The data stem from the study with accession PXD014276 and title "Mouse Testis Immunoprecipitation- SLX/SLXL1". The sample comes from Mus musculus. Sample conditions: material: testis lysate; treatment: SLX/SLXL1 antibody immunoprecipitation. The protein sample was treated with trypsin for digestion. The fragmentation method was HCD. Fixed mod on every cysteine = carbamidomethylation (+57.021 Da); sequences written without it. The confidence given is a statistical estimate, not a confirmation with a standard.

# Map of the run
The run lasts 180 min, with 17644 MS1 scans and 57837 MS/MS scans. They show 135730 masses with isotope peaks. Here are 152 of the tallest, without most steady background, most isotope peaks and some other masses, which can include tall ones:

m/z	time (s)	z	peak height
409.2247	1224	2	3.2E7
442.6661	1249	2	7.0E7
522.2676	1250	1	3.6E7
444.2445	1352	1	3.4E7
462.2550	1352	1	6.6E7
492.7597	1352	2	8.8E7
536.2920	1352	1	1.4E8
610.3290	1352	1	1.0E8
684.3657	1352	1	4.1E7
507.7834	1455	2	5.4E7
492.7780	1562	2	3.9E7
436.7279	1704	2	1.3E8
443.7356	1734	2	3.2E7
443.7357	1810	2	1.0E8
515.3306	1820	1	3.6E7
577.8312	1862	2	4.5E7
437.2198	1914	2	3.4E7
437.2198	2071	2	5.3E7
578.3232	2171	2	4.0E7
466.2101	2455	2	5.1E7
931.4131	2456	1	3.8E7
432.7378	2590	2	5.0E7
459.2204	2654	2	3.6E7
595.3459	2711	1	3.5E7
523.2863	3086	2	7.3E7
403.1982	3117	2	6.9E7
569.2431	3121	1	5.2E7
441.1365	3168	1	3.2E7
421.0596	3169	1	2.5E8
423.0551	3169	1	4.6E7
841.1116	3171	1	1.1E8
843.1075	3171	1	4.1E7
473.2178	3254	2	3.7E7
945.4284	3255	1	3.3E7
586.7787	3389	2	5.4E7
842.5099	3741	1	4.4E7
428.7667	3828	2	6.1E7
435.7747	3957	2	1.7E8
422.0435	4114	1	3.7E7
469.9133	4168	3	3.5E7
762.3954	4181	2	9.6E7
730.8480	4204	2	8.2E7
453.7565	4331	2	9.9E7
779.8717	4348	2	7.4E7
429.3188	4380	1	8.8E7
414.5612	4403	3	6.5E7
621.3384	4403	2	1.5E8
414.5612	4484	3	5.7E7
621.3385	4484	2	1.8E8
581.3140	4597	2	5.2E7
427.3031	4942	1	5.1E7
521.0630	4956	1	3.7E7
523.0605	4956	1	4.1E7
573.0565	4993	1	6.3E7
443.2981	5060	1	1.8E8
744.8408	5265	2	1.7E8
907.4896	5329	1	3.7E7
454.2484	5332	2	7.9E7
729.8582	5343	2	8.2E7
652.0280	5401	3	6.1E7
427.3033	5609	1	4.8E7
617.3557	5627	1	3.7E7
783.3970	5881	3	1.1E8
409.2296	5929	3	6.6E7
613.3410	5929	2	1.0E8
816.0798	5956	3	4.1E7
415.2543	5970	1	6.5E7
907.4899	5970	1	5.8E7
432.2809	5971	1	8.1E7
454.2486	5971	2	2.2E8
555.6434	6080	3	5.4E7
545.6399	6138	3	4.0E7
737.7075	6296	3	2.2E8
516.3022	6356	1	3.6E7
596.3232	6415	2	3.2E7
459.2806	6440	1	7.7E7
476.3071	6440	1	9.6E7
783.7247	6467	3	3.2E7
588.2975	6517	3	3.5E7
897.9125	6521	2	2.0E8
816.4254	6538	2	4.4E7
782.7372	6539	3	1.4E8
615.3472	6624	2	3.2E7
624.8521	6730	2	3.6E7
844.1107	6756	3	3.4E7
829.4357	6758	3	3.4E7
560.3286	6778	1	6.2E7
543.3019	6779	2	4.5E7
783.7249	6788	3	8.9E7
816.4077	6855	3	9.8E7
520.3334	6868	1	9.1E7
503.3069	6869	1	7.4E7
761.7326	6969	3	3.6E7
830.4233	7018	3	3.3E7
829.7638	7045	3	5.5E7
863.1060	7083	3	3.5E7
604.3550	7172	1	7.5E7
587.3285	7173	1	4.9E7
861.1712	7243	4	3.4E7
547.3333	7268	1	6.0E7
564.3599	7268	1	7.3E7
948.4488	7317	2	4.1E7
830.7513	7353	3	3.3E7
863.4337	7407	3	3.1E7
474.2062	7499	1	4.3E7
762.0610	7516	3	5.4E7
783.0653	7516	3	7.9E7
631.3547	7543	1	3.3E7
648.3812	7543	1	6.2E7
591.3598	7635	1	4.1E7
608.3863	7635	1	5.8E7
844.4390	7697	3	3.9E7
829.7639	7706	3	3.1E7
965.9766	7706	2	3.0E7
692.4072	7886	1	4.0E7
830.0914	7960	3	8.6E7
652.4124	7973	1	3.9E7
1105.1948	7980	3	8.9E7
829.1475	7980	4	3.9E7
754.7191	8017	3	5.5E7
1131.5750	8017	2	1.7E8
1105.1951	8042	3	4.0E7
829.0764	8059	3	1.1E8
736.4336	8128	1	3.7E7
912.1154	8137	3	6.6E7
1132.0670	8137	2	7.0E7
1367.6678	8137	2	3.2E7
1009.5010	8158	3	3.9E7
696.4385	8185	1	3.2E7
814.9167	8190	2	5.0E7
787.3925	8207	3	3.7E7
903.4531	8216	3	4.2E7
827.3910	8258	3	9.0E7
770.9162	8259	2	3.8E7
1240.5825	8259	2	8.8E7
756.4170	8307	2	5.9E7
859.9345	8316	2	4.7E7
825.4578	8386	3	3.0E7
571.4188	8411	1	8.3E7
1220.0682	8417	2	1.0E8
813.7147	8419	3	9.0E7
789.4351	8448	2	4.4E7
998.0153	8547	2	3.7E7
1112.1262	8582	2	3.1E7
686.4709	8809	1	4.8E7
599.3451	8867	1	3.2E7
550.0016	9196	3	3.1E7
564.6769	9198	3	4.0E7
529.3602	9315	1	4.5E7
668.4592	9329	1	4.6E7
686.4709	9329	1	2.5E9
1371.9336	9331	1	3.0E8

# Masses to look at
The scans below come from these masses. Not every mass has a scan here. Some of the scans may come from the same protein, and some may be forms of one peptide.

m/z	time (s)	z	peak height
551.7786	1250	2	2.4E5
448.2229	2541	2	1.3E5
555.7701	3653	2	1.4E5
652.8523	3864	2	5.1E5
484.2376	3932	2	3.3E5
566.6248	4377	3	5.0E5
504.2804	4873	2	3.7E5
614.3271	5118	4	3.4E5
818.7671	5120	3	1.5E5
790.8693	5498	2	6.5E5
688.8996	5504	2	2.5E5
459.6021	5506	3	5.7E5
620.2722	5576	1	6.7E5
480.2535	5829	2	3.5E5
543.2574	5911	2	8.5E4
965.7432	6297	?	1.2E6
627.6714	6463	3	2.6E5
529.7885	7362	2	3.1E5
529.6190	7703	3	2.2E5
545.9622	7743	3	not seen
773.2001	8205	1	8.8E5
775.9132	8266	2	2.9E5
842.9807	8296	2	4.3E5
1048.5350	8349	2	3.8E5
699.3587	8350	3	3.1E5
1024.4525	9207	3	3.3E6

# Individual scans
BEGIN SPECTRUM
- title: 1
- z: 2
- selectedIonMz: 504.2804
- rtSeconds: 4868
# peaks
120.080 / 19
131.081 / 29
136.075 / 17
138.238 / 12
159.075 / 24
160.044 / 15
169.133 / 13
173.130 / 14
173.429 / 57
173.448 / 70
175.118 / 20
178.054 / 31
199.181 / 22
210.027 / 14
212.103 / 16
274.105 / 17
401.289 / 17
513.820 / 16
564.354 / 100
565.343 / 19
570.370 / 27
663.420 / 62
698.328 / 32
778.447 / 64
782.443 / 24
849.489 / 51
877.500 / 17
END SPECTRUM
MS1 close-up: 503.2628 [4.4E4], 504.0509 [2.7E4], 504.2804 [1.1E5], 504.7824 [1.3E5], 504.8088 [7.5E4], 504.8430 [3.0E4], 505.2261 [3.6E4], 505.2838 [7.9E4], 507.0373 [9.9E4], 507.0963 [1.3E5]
Candidate: ASADVYILR
Probability correct: 0.99
Protein: Tetratricopeptide repeat protein 16 (Ttc16, Q8C1F5)
Assigned peaks: {"y_4": 564.354, "y_6": 778.447, "y_5": 663.420, "y_7": 849.489, "a_2": 131.081, "b_2": 159.075, "y_1": 175.118, "y_3": 401.289, "imm. Y": 136.075, "internal SAD": 274.105, "b_3-H2O": 212.103}

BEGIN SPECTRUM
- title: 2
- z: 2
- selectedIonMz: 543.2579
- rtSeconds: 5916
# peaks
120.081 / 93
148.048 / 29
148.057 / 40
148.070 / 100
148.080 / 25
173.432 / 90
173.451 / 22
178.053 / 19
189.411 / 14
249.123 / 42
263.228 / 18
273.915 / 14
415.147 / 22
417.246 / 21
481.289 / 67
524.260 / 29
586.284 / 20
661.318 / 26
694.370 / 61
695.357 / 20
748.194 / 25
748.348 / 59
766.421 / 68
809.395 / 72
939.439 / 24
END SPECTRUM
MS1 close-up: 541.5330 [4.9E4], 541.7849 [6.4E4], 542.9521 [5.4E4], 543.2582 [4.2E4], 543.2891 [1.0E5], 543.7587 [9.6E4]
Candidate: FEDGIWYR
Probability correct: 0.90
Protein: RING finger protein 17 (Rnf17, Q99MV7)
Assigned peaks: {"imm. F": 120.081, "y_6": 809.395, "y_5": 694.370, "a_2": 249.123, "y_3": 524.260}
Another precursor seems to contribute: RLPNIGDLSEDEIR, charge 3, m/z 542.95; its peaks: y_3 417.246, b_4 481.289, y_5 661.318, y_6 748.348, b_7 766.421

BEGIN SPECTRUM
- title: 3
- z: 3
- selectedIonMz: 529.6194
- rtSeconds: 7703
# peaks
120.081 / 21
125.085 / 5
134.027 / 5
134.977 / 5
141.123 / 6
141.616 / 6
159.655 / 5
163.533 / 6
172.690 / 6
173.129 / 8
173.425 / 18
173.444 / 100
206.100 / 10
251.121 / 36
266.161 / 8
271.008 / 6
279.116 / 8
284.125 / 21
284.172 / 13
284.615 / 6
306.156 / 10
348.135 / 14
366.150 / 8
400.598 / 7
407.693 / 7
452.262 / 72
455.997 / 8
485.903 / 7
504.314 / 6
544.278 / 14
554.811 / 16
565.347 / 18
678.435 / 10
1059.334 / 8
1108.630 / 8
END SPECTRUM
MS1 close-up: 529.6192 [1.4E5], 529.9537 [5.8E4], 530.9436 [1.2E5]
Candidate: MFSLPGEFLIPAHK
Probability correct: 0.99
Protein: Spermatogenesis-associated protein 7 homolog (Spata7, Q80VP2)
Assigned peaks: {"y_4": 452.262, "a_2": 251.121, "internal PGE": 284.125, "imm. F": 120.081, "y_5": 565.347, "y_10^2": 554.811, "b_3-H2O": 348.135, "internal PGEFL": 544.278, "y_2": 284.172, "y_6": 678.435, "internal PAH": 306.156, "y_10": 1108.630, "y_2-H2O": 266.161, "b_2": 279.116, "b_3": 366.150}

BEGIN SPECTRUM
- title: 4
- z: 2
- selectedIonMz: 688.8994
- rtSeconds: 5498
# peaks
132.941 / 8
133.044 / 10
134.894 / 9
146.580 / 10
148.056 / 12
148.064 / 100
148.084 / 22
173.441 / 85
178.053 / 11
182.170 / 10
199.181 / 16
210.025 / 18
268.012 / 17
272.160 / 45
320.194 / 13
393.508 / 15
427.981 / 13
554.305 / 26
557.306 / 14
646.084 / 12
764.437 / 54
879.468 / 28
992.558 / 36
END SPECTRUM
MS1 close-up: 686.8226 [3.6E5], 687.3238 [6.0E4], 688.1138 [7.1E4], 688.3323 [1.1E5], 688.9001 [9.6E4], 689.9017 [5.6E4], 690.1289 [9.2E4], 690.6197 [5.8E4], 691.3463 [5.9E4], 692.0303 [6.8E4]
Candidate: SALLLDPLHAQAK
Probability correct: 0.90
Protein: Tetratricopeptide repeat protein 16 (Ttc16, Q8C1F5)
Assigned peaks: {"y_7": 764.437, "b_3": 272.160, "y_9": 992.558, "y_8": 879.468, "y_5": 554.305}

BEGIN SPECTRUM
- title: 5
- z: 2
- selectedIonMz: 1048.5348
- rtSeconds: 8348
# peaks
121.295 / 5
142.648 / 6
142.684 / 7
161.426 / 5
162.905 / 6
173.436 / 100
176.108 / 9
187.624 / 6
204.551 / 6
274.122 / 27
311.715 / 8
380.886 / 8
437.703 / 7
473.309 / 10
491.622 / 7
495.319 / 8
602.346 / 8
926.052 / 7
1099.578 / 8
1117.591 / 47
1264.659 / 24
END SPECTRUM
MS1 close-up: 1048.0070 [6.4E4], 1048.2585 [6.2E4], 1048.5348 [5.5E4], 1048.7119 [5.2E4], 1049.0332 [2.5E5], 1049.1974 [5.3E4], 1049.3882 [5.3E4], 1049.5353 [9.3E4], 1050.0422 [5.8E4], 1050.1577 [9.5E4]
Candidate: MAAVMNTLFPSMTVENVLK
Probability correct: 0.90
Protein: Tetratricopeptide repeat protein 16 (Ttc16, Q8C1F5)
Assigned peaks: {"y_10": 1117.591, "b_3": 274.122, "y_11": 1264.659, "y_4": 473.309, "y_5": 602.346, "y_10-H2O": 1099.578}

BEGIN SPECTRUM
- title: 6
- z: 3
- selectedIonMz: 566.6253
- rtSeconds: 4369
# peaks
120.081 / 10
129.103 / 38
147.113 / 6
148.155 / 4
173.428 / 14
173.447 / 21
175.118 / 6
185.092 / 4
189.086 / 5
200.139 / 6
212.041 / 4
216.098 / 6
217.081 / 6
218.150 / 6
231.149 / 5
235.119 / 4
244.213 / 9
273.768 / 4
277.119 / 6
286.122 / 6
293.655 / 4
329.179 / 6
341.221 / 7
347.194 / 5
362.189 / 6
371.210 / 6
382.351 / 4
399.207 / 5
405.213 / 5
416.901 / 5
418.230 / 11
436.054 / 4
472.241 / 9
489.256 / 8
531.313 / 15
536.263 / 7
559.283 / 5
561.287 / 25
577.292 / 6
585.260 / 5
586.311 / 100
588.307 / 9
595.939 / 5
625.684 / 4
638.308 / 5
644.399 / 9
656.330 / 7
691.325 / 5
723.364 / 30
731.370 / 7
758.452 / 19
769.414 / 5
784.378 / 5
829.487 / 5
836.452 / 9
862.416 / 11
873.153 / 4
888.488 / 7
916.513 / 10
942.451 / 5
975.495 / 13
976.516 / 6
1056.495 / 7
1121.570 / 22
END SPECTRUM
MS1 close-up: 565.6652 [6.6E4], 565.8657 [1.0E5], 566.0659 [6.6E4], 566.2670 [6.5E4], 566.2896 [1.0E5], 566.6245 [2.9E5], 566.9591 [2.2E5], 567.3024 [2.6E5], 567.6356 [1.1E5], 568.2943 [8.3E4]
Candidate: KFETAPGMIHPGAWR
Probability correct: 0.99
Protein: Isoform 5 of Ubiquitin-associated protein 2-like (Ubap2l, Q80X50-5)
Assigned peaks: {"y_5": 586.311, "y_6": 723.364, "y_10^2": 561.287, "y_10": 1121.570, "b_9": 975.495, "b_8": 862.416, "imm. F": 120.081, "y_7": 836.452, "y_4": 489.256, "internal PGMIH": 536.263, "b_7": 731.370, "b_6-H2O": 656.330, "y_6^2": 362.189, "internal FE": 277.119, "y_1": 175.118, "b_5": 577.292, "internal PGM": 286.122, "b_5-H2O": 559.283, "internal PGMI": 399.207, "b_3": 405.213, "y_5^2": 293.655, "internal HP": 235.119}

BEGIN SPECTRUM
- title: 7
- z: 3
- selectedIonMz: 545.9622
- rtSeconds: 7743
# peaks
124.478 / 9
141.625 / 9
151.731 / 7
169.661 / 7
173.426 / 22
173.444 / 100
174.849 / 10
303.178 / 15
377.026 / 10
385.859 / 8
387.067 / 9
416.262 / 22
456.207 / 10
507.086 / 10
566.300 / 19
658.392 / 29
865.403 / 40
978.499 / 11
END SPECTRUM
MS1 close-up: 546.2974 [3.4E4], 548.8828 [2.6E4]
Candidate: SLHLDPSDILELGAR
Probability correct: 0.90
Protein: RING finger protein 17 (Rnf17, Q99MV7)
Assigned peaks: {"b_8": 865.403, "y_6": 658.392, "y_4": 416.262, "b_5": 566.300, "y_3": 303.178, "b_9": 978.499}

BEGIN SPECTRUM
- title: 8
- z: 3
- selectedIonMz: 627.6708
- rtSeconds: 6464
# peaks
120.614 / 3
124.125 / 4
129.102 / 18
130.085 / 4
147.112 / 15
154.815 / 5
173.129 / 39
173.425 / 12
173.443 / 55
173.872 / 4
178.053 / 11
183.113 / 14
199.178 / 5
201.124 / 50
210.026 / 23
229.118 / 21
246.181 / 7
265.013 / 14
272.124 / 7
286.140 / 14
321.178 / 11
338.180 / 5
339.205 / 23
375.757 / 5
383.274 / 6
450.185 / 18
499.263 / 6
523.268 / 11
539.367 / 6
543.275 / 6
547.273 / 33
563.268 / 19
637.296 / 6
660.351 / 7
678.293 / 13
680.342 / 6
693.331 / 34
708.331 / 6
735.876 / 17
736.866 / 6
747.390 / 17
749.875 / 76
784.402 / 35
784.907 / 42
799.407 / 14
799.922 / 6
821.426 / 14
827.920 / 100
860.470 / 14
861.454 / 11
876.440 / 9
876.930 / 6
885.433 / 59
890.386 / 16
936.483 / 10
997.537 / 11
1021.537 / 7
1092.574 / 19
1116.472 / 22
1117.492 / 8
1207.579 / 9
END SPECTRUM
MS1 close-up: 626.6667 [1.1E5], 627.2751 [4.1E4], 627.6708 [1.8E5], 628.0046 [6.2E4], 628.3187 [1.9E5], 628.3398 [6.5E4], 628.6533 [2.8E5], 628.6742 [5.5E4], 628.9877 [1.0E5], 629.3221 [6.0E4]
Candidate: SLIPSSEGLHLSLPESSK
Probability correct: 0.99
Protein: Spermatogenesis-associated protein 7 homolog (Spata7, Q80VP2)
Assigned peaks: {"b_2": 201.124, "y_15^2 M+1": 784.907, "a_2": 173.129, "y_15^2": 784.402, "y_5": 547.273, "y_1-H2O": 129.102, "y_7": 747.390, "y_14^2": 735.876, "y_1": 147.112, "y_8": 860.470, "b_2-H2O": 183.113, "y_9": 997.537, "y_15^3": 523.268, "y_3": 321.178, "b_10": 1021.537, "y_6": 660.351, "internal PSS": 272.124, "y_9^2": 499.263, "internal HLS": 338.180, "y_1-NH3": 130.085}

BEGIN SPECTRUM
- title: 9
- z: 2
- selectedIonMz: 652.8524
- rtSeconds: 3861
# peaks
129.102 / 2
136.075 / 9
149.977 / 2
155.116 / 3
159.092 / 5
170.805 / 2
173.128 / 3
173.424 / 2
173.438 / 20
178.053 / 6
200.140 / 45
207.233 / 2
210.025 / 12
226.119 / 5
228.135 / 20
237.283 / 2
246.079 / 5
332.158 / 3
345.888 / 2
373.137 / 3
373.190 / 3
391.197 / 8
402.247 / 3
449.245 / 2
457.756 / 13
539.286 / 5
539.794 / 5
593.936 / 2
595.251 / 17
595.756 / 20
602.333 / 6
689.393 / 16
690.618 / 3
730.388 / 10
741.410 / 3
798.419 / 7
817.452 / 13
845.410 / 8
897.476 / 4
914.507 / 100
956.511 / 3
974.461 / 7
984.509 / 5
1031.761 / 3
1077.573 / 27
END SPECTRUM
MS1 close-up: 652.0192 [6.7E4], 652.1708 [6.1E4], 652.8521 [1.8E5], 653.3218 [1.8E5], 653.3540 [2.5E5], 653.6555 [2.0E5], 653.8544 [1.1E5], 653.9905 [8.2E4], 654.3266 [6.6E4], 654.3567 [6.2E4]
Candidate: NIYPQSTVVQR
Probability correct: 0.99
Protein: Tetratricopeptide repeat protein 16 (Ttc16, Q8C1F5)
Assigned peaks: {"y_8": 914.507, "a_2": 200.140, "y_9": 1077.573, "b_2": 228.135, "y_6": 689.393, "y_8^2": 457.756, "y_7": 817.452, "imm. Y": 136.075, "b_3": 391.197, "y_9^2": 539.286, "b_9-H2O": 984.509, "internal PQ": 226.119, "y_8-NH3": 897.476, "y_3": 402.247, "b_3-H2O": 373.190, "y_8-NH3^2": 449.245}

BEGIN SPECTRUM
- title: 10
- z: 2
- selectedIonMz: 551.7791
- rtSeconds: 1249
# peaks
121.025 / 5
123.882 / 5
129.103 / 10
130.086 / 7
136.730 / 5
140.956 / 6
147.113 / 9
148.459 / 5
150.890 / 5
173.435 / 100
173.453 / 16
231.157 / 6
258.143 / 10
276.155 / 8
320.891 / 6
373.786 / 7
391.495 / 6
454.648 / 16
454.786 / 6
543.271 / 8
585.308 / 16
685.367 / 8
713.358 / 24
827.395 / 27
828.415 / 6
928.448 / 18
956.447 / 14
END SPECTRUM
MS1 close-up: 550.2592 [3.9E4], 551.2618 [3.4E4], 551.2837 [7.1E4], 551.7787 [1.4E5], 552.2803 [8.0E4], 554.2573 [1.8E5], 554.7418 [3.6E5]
Candidate: AIRDEQNEK
Probability correct: 0.85
Not ruled out: something unlisted [0.15]
Protein: Tetratricopeptide repeat protein 16 (Ttc16, Q8C1F5)
Assigned peaks: {"b_7": 827.395, "b_6": 713.358, "a_8": 928.448, "b_5": 585.308, "b_8": 956.447, "y_1-H2O": 129.103, "y_2-H2O": 258.143, "y_1": 147.113, "p-NH3^2": 543.271, "a_6": 685.367, "y_2": 276.155, "y_1-NH3": 130.086}

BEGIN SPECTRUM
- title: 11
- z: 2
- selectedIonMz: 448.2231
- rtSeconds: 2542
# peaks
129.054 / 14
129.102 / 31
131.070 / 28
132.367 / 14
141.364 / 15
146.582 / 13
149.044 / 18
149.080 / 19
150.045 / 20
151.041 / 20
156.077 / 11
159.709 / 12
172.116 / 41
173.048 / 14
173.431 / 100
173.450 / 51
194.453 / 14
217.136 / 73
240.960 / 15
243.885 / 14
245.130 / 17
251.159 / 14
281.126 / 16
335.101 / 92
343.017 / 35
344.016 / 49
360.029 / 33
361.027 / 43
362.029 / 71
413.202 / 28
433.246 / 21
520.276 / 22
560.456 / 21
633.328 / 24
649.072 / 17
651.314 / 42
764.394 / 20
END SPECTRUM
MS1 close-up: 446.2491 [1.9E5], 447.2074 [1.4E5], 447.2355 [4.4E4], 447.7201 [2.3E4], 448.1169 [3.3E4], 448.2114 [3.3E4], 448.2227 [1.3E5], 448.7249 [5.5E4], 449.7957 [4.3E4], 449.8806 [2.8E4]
Candidate: MLMSGTQK
Probability correct: 0.98
Protein: Spermatogenesis-associated protein 7 homolog (Spata7, Q80VP2)
Assigned peaks: {"a_2": 217.136, "y_6": 651.314, "y_1-H2O": 129.102, "y_5": 520.276, "y_4": 433.246, "y_7": 764.394, "b_2": 245.130}

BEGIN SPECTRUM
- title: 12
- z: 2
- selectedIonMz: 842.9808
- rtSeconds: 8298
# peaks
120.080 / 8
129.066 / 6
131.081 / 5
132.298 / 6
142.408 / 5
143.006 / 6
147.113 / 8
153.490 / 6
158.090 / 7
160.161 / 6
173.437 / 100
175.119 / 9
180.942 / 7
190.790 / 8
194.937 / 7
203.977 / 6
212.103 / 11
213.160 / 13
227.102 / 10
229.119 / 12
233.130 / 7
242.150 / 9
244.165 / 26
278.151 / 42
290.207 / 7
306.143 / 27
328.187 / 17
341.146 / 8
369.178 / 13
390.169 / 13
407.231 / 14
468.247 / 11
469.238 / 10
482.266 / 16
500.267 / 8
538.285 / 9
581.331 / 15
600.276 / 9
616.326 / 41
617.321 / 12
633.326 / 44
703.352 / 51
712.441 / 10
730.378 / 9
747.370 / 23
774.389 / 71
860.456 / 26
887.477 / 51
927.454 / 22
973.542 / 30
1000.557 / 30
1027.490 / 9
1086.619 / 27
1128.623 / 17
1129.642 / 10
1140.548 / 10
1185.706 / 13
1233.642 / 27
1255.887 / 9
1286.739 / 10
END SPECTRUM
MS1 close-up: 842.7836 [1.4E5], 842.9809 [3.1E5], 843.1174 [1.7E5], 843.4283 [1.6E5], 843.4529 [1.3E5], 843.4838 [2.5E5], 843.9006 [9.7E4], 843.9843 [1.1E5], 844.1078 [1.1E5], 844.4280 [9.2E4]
Candidate: LDVATVLLLNPEYPK
Probability correct: 0.99
Protein: a variant or close relative of Tetratricopeptide repeat protein 16 (Ttc16, Q8C1F5)
Assigned peaks: {"y_5": 633.326, "y_8": 973.542, "y_9": 1086.619, "y_2": 244.165, "y_7": 860.456, "y_6": 747.370, "b_3": 328.187, "b_5-H2O": 482.266, "b_6-H2O": 581.331, "y_3": 407.231, "internal PEY": 390.169, "y_10": 1185.706, "b_2": 229.119, "y_11": 1286.739, "internal NPE": 341.146, "y_1": 147.113, "b_5": 500.267}

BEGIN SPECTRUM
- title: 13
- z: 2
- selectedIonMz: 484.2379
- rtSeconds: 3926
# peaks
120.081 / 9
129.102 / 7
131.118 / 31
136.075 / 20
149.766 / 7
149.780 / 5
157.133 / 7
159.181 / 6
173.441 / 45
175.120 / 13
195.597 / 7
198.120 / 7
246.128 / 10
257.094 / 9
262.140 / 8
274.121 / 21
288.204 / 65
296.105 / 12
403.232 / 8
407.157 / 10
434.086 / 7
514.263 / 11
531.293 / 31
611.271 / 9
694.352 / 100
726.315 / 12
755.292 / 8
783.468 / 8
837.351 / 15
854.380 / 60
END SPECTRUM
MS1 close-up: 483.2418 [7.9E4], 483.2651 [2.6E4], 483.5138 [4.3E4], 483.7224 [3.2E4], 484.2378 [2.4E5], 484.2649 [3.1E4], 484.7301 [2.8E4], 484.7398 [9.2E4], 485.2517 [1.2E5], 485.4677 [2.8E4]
Candidate: LCYQDLR
Probability correct: 0.99
Protein: Tetratricopeptide repeat protein 16 (Ttc16, Q8C1F5)
Assigned peaks: {"y_5": 694.352, "y_2": 288.204, "y_6": 854.380, "y_4": 531.293, "b_2": 274.121, "imm. Y": 136.075, "y_6-NH3": 837.351, "y_1": 175.120, "y_4-NH3": 514.263, "internal YQD": 407.157, "a_2": 246.128, "y_3": 403.232}

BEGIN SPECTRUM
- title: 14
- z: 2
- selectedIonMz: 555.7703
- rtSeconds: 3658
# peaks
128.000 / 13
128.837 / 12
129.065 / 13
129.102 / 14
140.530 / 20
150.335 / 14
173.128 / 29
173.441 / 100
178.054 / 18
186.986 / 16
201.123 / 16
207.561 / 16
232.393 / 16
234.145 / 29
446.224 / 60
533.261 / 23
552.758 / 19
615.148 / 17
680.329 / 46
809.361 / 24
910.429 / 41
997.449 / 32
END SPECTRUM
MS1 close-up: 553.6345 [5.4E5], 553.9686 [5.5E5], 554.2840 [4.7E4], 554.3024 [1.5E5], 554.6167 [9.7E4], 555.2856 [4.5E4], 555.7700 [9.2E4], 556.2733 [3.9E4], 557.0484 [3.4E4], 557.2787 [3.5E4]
Candidate: LSTEFSPDSK
Probability correct: 0.99
Protein: Spermatogenesis-associated protein 7 homolog (Spata7, Q80VP2)
Assigned peaks: {"y_4": 446.224, "y_6": 680.329, "y_8": 910.429, "y_9": 997.449, "y_2": 234.145, "a_2": 173.128, "y_7": 809.361, "y_5": 533.261, "b_2": 201.123, "y_1-H2O": 129.102}

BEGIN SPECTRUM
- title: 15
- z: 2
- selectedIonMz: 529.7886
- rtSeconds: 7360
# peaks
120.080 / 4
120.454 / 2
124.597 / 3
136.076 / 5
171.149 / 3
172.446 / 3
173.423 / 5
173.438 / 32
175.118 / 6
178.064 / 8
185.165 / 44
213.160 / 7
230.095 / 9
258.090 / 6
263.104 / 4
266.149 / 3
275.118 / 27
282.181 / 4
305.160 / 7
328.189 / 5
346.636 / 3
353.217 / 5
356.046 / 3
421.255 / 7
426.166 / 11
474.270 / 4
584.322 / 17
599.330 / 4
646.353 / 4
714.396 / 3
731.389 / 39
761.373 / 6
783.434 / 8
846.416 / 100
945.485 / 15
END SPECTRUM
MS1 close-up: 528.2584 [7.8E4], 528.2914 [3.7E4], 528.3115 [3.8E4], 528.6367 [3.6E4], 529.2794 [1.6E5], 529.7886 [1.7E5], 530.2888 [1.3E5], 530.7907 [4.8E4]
Candidate: LVDFYVFR
Probability correct: 0.99
Protein: Tetratricopeptide repeat protein 16 (Ttc16, Q8C1F5)
Assigned peaks: {"y_6": 846.416, "a_2": 185.165, "y_5": 731.389, "y_4": 584.322, "y_7": 945.485, "internal DFY": 426.166, "y_3": 421.255, "b_2": 213.160, "y_2-NH3": 305.160, "y_1": 175.118, "b_3": 328.189, "imm. Y": 136.076, "imm. F": 120.080, "internal DF": 263.104}

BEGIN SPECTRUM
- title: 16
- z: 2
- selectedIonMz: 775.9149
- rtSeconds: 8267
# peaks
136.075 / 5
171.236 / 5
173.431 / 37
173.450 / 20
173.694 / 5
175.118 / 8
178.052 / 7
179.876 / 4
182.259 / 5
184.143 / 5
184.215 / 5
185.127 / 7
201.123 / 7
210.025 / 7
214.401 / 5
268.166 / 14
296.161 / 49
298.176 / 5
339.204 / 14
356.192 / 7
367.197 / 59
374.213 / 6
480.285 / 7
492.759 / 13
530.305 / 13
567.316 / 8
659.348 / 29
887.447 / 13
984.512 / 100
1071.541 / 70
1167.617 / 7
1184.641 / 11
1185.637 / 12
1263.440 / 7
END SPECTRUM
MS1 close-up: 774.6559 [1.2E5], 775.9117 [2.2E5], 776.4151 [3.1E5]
Candidate: (pyro)-QALALSPLDEGANLR
Probability correct: 0.99
Protein: Tetratricopeptide repeat protein 16 (Ttc16, Q8C1F5)
Assigned peaks: {"y_9": 984.512, "y_10": 1071.541, "b_4": 367.197, "b_3": 296.161, "y_6": 659.348, "a_3": 268.166, "a_4": 339.204, "y_5": 530.305, "y_9^2": 492.759, "y_8": 887.447, "y_11 M+1": 1185.637, "y_11": 1184.641, "y_1": 175.118, "b_6": 567.316, "internal LS": 201.123, "b_5": 480.285, "internal GANL": 356.192, "internal AL": 185.127, "internal LSP": 298.176}

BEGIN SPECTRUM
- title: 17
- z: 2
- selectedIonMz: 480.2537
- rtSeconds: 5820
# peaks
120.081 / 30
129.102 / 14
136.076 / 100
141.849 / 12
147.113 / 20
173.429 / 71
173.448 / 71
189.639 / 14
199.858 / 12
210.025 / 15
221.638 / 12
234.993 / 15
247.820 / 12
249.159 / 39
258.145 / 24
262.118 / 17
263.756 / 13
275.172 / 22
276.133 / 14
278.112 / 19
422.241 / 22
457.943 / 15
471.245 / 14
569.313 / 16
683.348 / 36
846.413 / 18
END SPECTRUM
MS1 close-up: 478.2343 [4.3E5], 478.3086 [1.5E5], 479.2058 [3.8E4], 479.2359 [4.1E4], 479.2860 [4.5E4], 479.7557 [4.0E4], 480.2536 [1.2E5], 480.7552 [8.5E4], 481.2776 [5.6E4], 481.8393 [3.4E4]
Candidate: LYNFFQK
Probability correct: 0.99
Protein: Tetratricopeptide repeat protein 16 (Ttc16, Q8C1F5)
Assigned peaks: {"imm. Y": 136.076, "a_2": 249.159, "y_5": 683.348, "imm. F": 120.081, "y_2-NH3": 258.145, "y_3": 422.241, "y_2": 275.172, "y_1": 147.113, "internal YN": 278.112, "y_6": 846.413, "internal NF": 262.118, "y_4": 569.313, "internal FQ": 276.133, "p-H2O^2": 471.245, "y_1-H2O": 129.102}

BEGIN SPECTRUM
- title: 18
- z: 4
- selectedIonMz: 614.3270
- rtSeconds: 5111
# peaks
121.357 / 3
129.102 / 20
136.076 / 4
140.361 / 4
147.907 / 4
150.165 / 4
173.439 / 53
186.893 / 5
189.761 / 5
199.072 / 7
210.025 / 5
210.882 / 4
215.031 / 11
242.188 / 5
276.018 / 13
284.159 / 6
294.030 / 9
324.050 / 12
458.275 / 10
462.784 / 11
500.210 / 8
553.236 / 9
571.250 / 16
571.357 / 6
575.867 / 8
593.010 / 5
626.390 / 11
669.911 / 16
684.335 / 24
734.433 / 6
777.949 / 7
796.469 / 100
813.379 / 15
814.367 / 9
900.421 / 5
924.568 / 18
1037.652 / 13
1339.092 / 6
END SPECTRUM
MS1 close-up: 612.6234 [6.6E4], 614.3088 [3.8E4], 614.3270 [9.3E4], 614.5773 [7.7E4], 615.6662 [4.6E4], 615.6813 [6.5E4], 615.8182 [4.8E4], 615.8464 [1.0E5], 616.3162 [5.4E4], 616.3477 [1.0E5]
Candidate: SSSHTAIESSESTLLKPQLSVPR
Probability correct: 0.99
Protein: a variant or close relative of Tetratricopeptide repeat protein 16 (Ttc16, Q8C1F5)
Assigned peaks: {"y_7": 796.469, "b_7": 684.335, "y_8": 924.568, "y_12^2": 669.911, "b_6": 571.250, "b_8": 813.379, "y_9": 1037.652, "y_8^2": 462.784, "y_11^2": 626.390, "y_4": 458.275, "b_6-H2O": 553.236, "y_10^2": 575.867, "b_5": 500.210, "y_14^2": 777.949, "internal SVP": 284.159, "y_13^2": 734.433, "y_5": 571.357, "b_9": 900.421, "internal LK": 242.188}

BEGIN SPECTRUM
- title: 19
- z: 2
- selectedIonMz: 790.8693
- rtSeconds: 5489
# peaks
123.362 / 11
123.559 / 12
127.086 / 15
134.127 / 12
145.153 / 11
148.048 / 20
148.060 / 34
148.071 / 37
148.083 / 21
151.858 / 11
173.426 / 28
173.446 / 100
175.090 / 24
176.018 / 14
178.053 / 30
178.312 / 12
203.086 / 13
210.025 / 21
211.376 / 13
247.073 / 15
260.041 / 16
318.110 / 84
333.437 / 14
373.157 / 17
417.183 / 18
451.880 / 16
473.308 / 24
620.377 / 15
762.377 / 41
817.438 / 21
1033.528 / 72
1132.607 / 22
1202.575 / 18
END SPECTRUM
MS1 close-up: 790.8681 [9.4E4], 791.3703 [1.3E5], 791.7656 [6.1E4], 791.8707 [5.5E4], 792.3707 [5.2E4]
Candidate: AMDMVTDTQDNLVK
Probability correct: 0.90
Protein: Tetratricopeptide repeat protein 16 (Ttc16, Q8C1F5)
Assigned peaks: {"b_3": 318.110, "y_9": 1033.528, "a_2": 175.090, "y_4": 473.308, "y_10": 1132.607, "y_7": 817.438, "b_2": 203.086}

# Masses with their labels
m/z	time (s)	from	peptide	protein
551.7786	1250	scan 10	AIRDEQNEK	Ttc16
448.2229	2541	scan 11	MLMSGTQK	Spata7
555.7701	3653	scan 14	LSTEFSPDSK	Spata7
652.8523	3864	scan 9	NIYPQSTVVQR	Ttc16
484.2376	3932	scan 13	LCYQDLR	Ttc16
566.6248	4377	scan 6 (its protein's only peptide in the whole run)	KFETAPGMIHPGAWR	Ubap2l (rests on one peptide)
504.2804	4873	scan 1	ASADVYILR	Ttc16
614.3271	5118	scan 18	SSSHTAIESSESTLLKPQLSVPR	a variant or close relative of Ttc16
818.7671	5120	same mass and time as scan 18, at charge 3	SSSHTAIESSESTLLKPQLSVPR	a variant or close relative of Ttc16
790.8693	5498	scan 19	AMDMVTDTQDNLVK	Ttc16
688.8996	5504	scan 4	SALLLDPLHAQAK	Ttc16
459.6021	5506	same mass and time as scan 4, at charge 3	SALLLDPLHAQAK	Ttc16
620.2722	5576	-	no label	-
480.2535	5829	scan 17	LYNFFQK	Ttc16
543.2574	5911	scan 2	FEDGIWYR	Rnf17
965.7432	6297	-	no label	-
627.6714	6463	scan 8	SLIPSSEGLHLSLPESSK	Spata7
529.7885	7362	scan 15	LVDFYVFR	Ttc16
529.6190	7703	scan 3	MFSLPGEFLIPAHK	Spata7
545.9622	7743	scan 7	SLHLDPSDILELGAR	Rnf17
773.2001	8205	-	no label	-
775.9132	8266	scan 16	(pyro)-QALALSPLDEGANLR	Ttc16
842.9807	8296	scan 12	LDVATVLLLNPEYPK	a variant or close relative of Ttc16
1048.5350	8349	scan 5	MAAVMNTLFPSMTVENVLK	Ttc16
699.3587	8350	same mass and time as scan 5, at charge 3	MAAVMNTLFPSMTVENVLK	Ttc16
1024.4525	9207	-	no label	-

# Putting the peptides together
- Scans 1, 4, 5, 9, 10, 12, 13, 15, 16, 17, 18 and 19: 12 peptides of Tetratricopeptide repeat protein 16 (Ttc16, Q8C1F5) or of its close relatives.
- Scans 2 and 7: 2 peptides of RING finger protein 17 (Rnf17, Q99MV7). These scans cover residues 480-494 and 762-769 of its 1640 residues.
- Scans 3, 8, 11 and 14: 4 peptides of Spermatogenesis-associated protein 7 homolog (Spata7, Q80VP2). These scans cover residues 148-173, 335-344 and 472-485 of its 582 residues.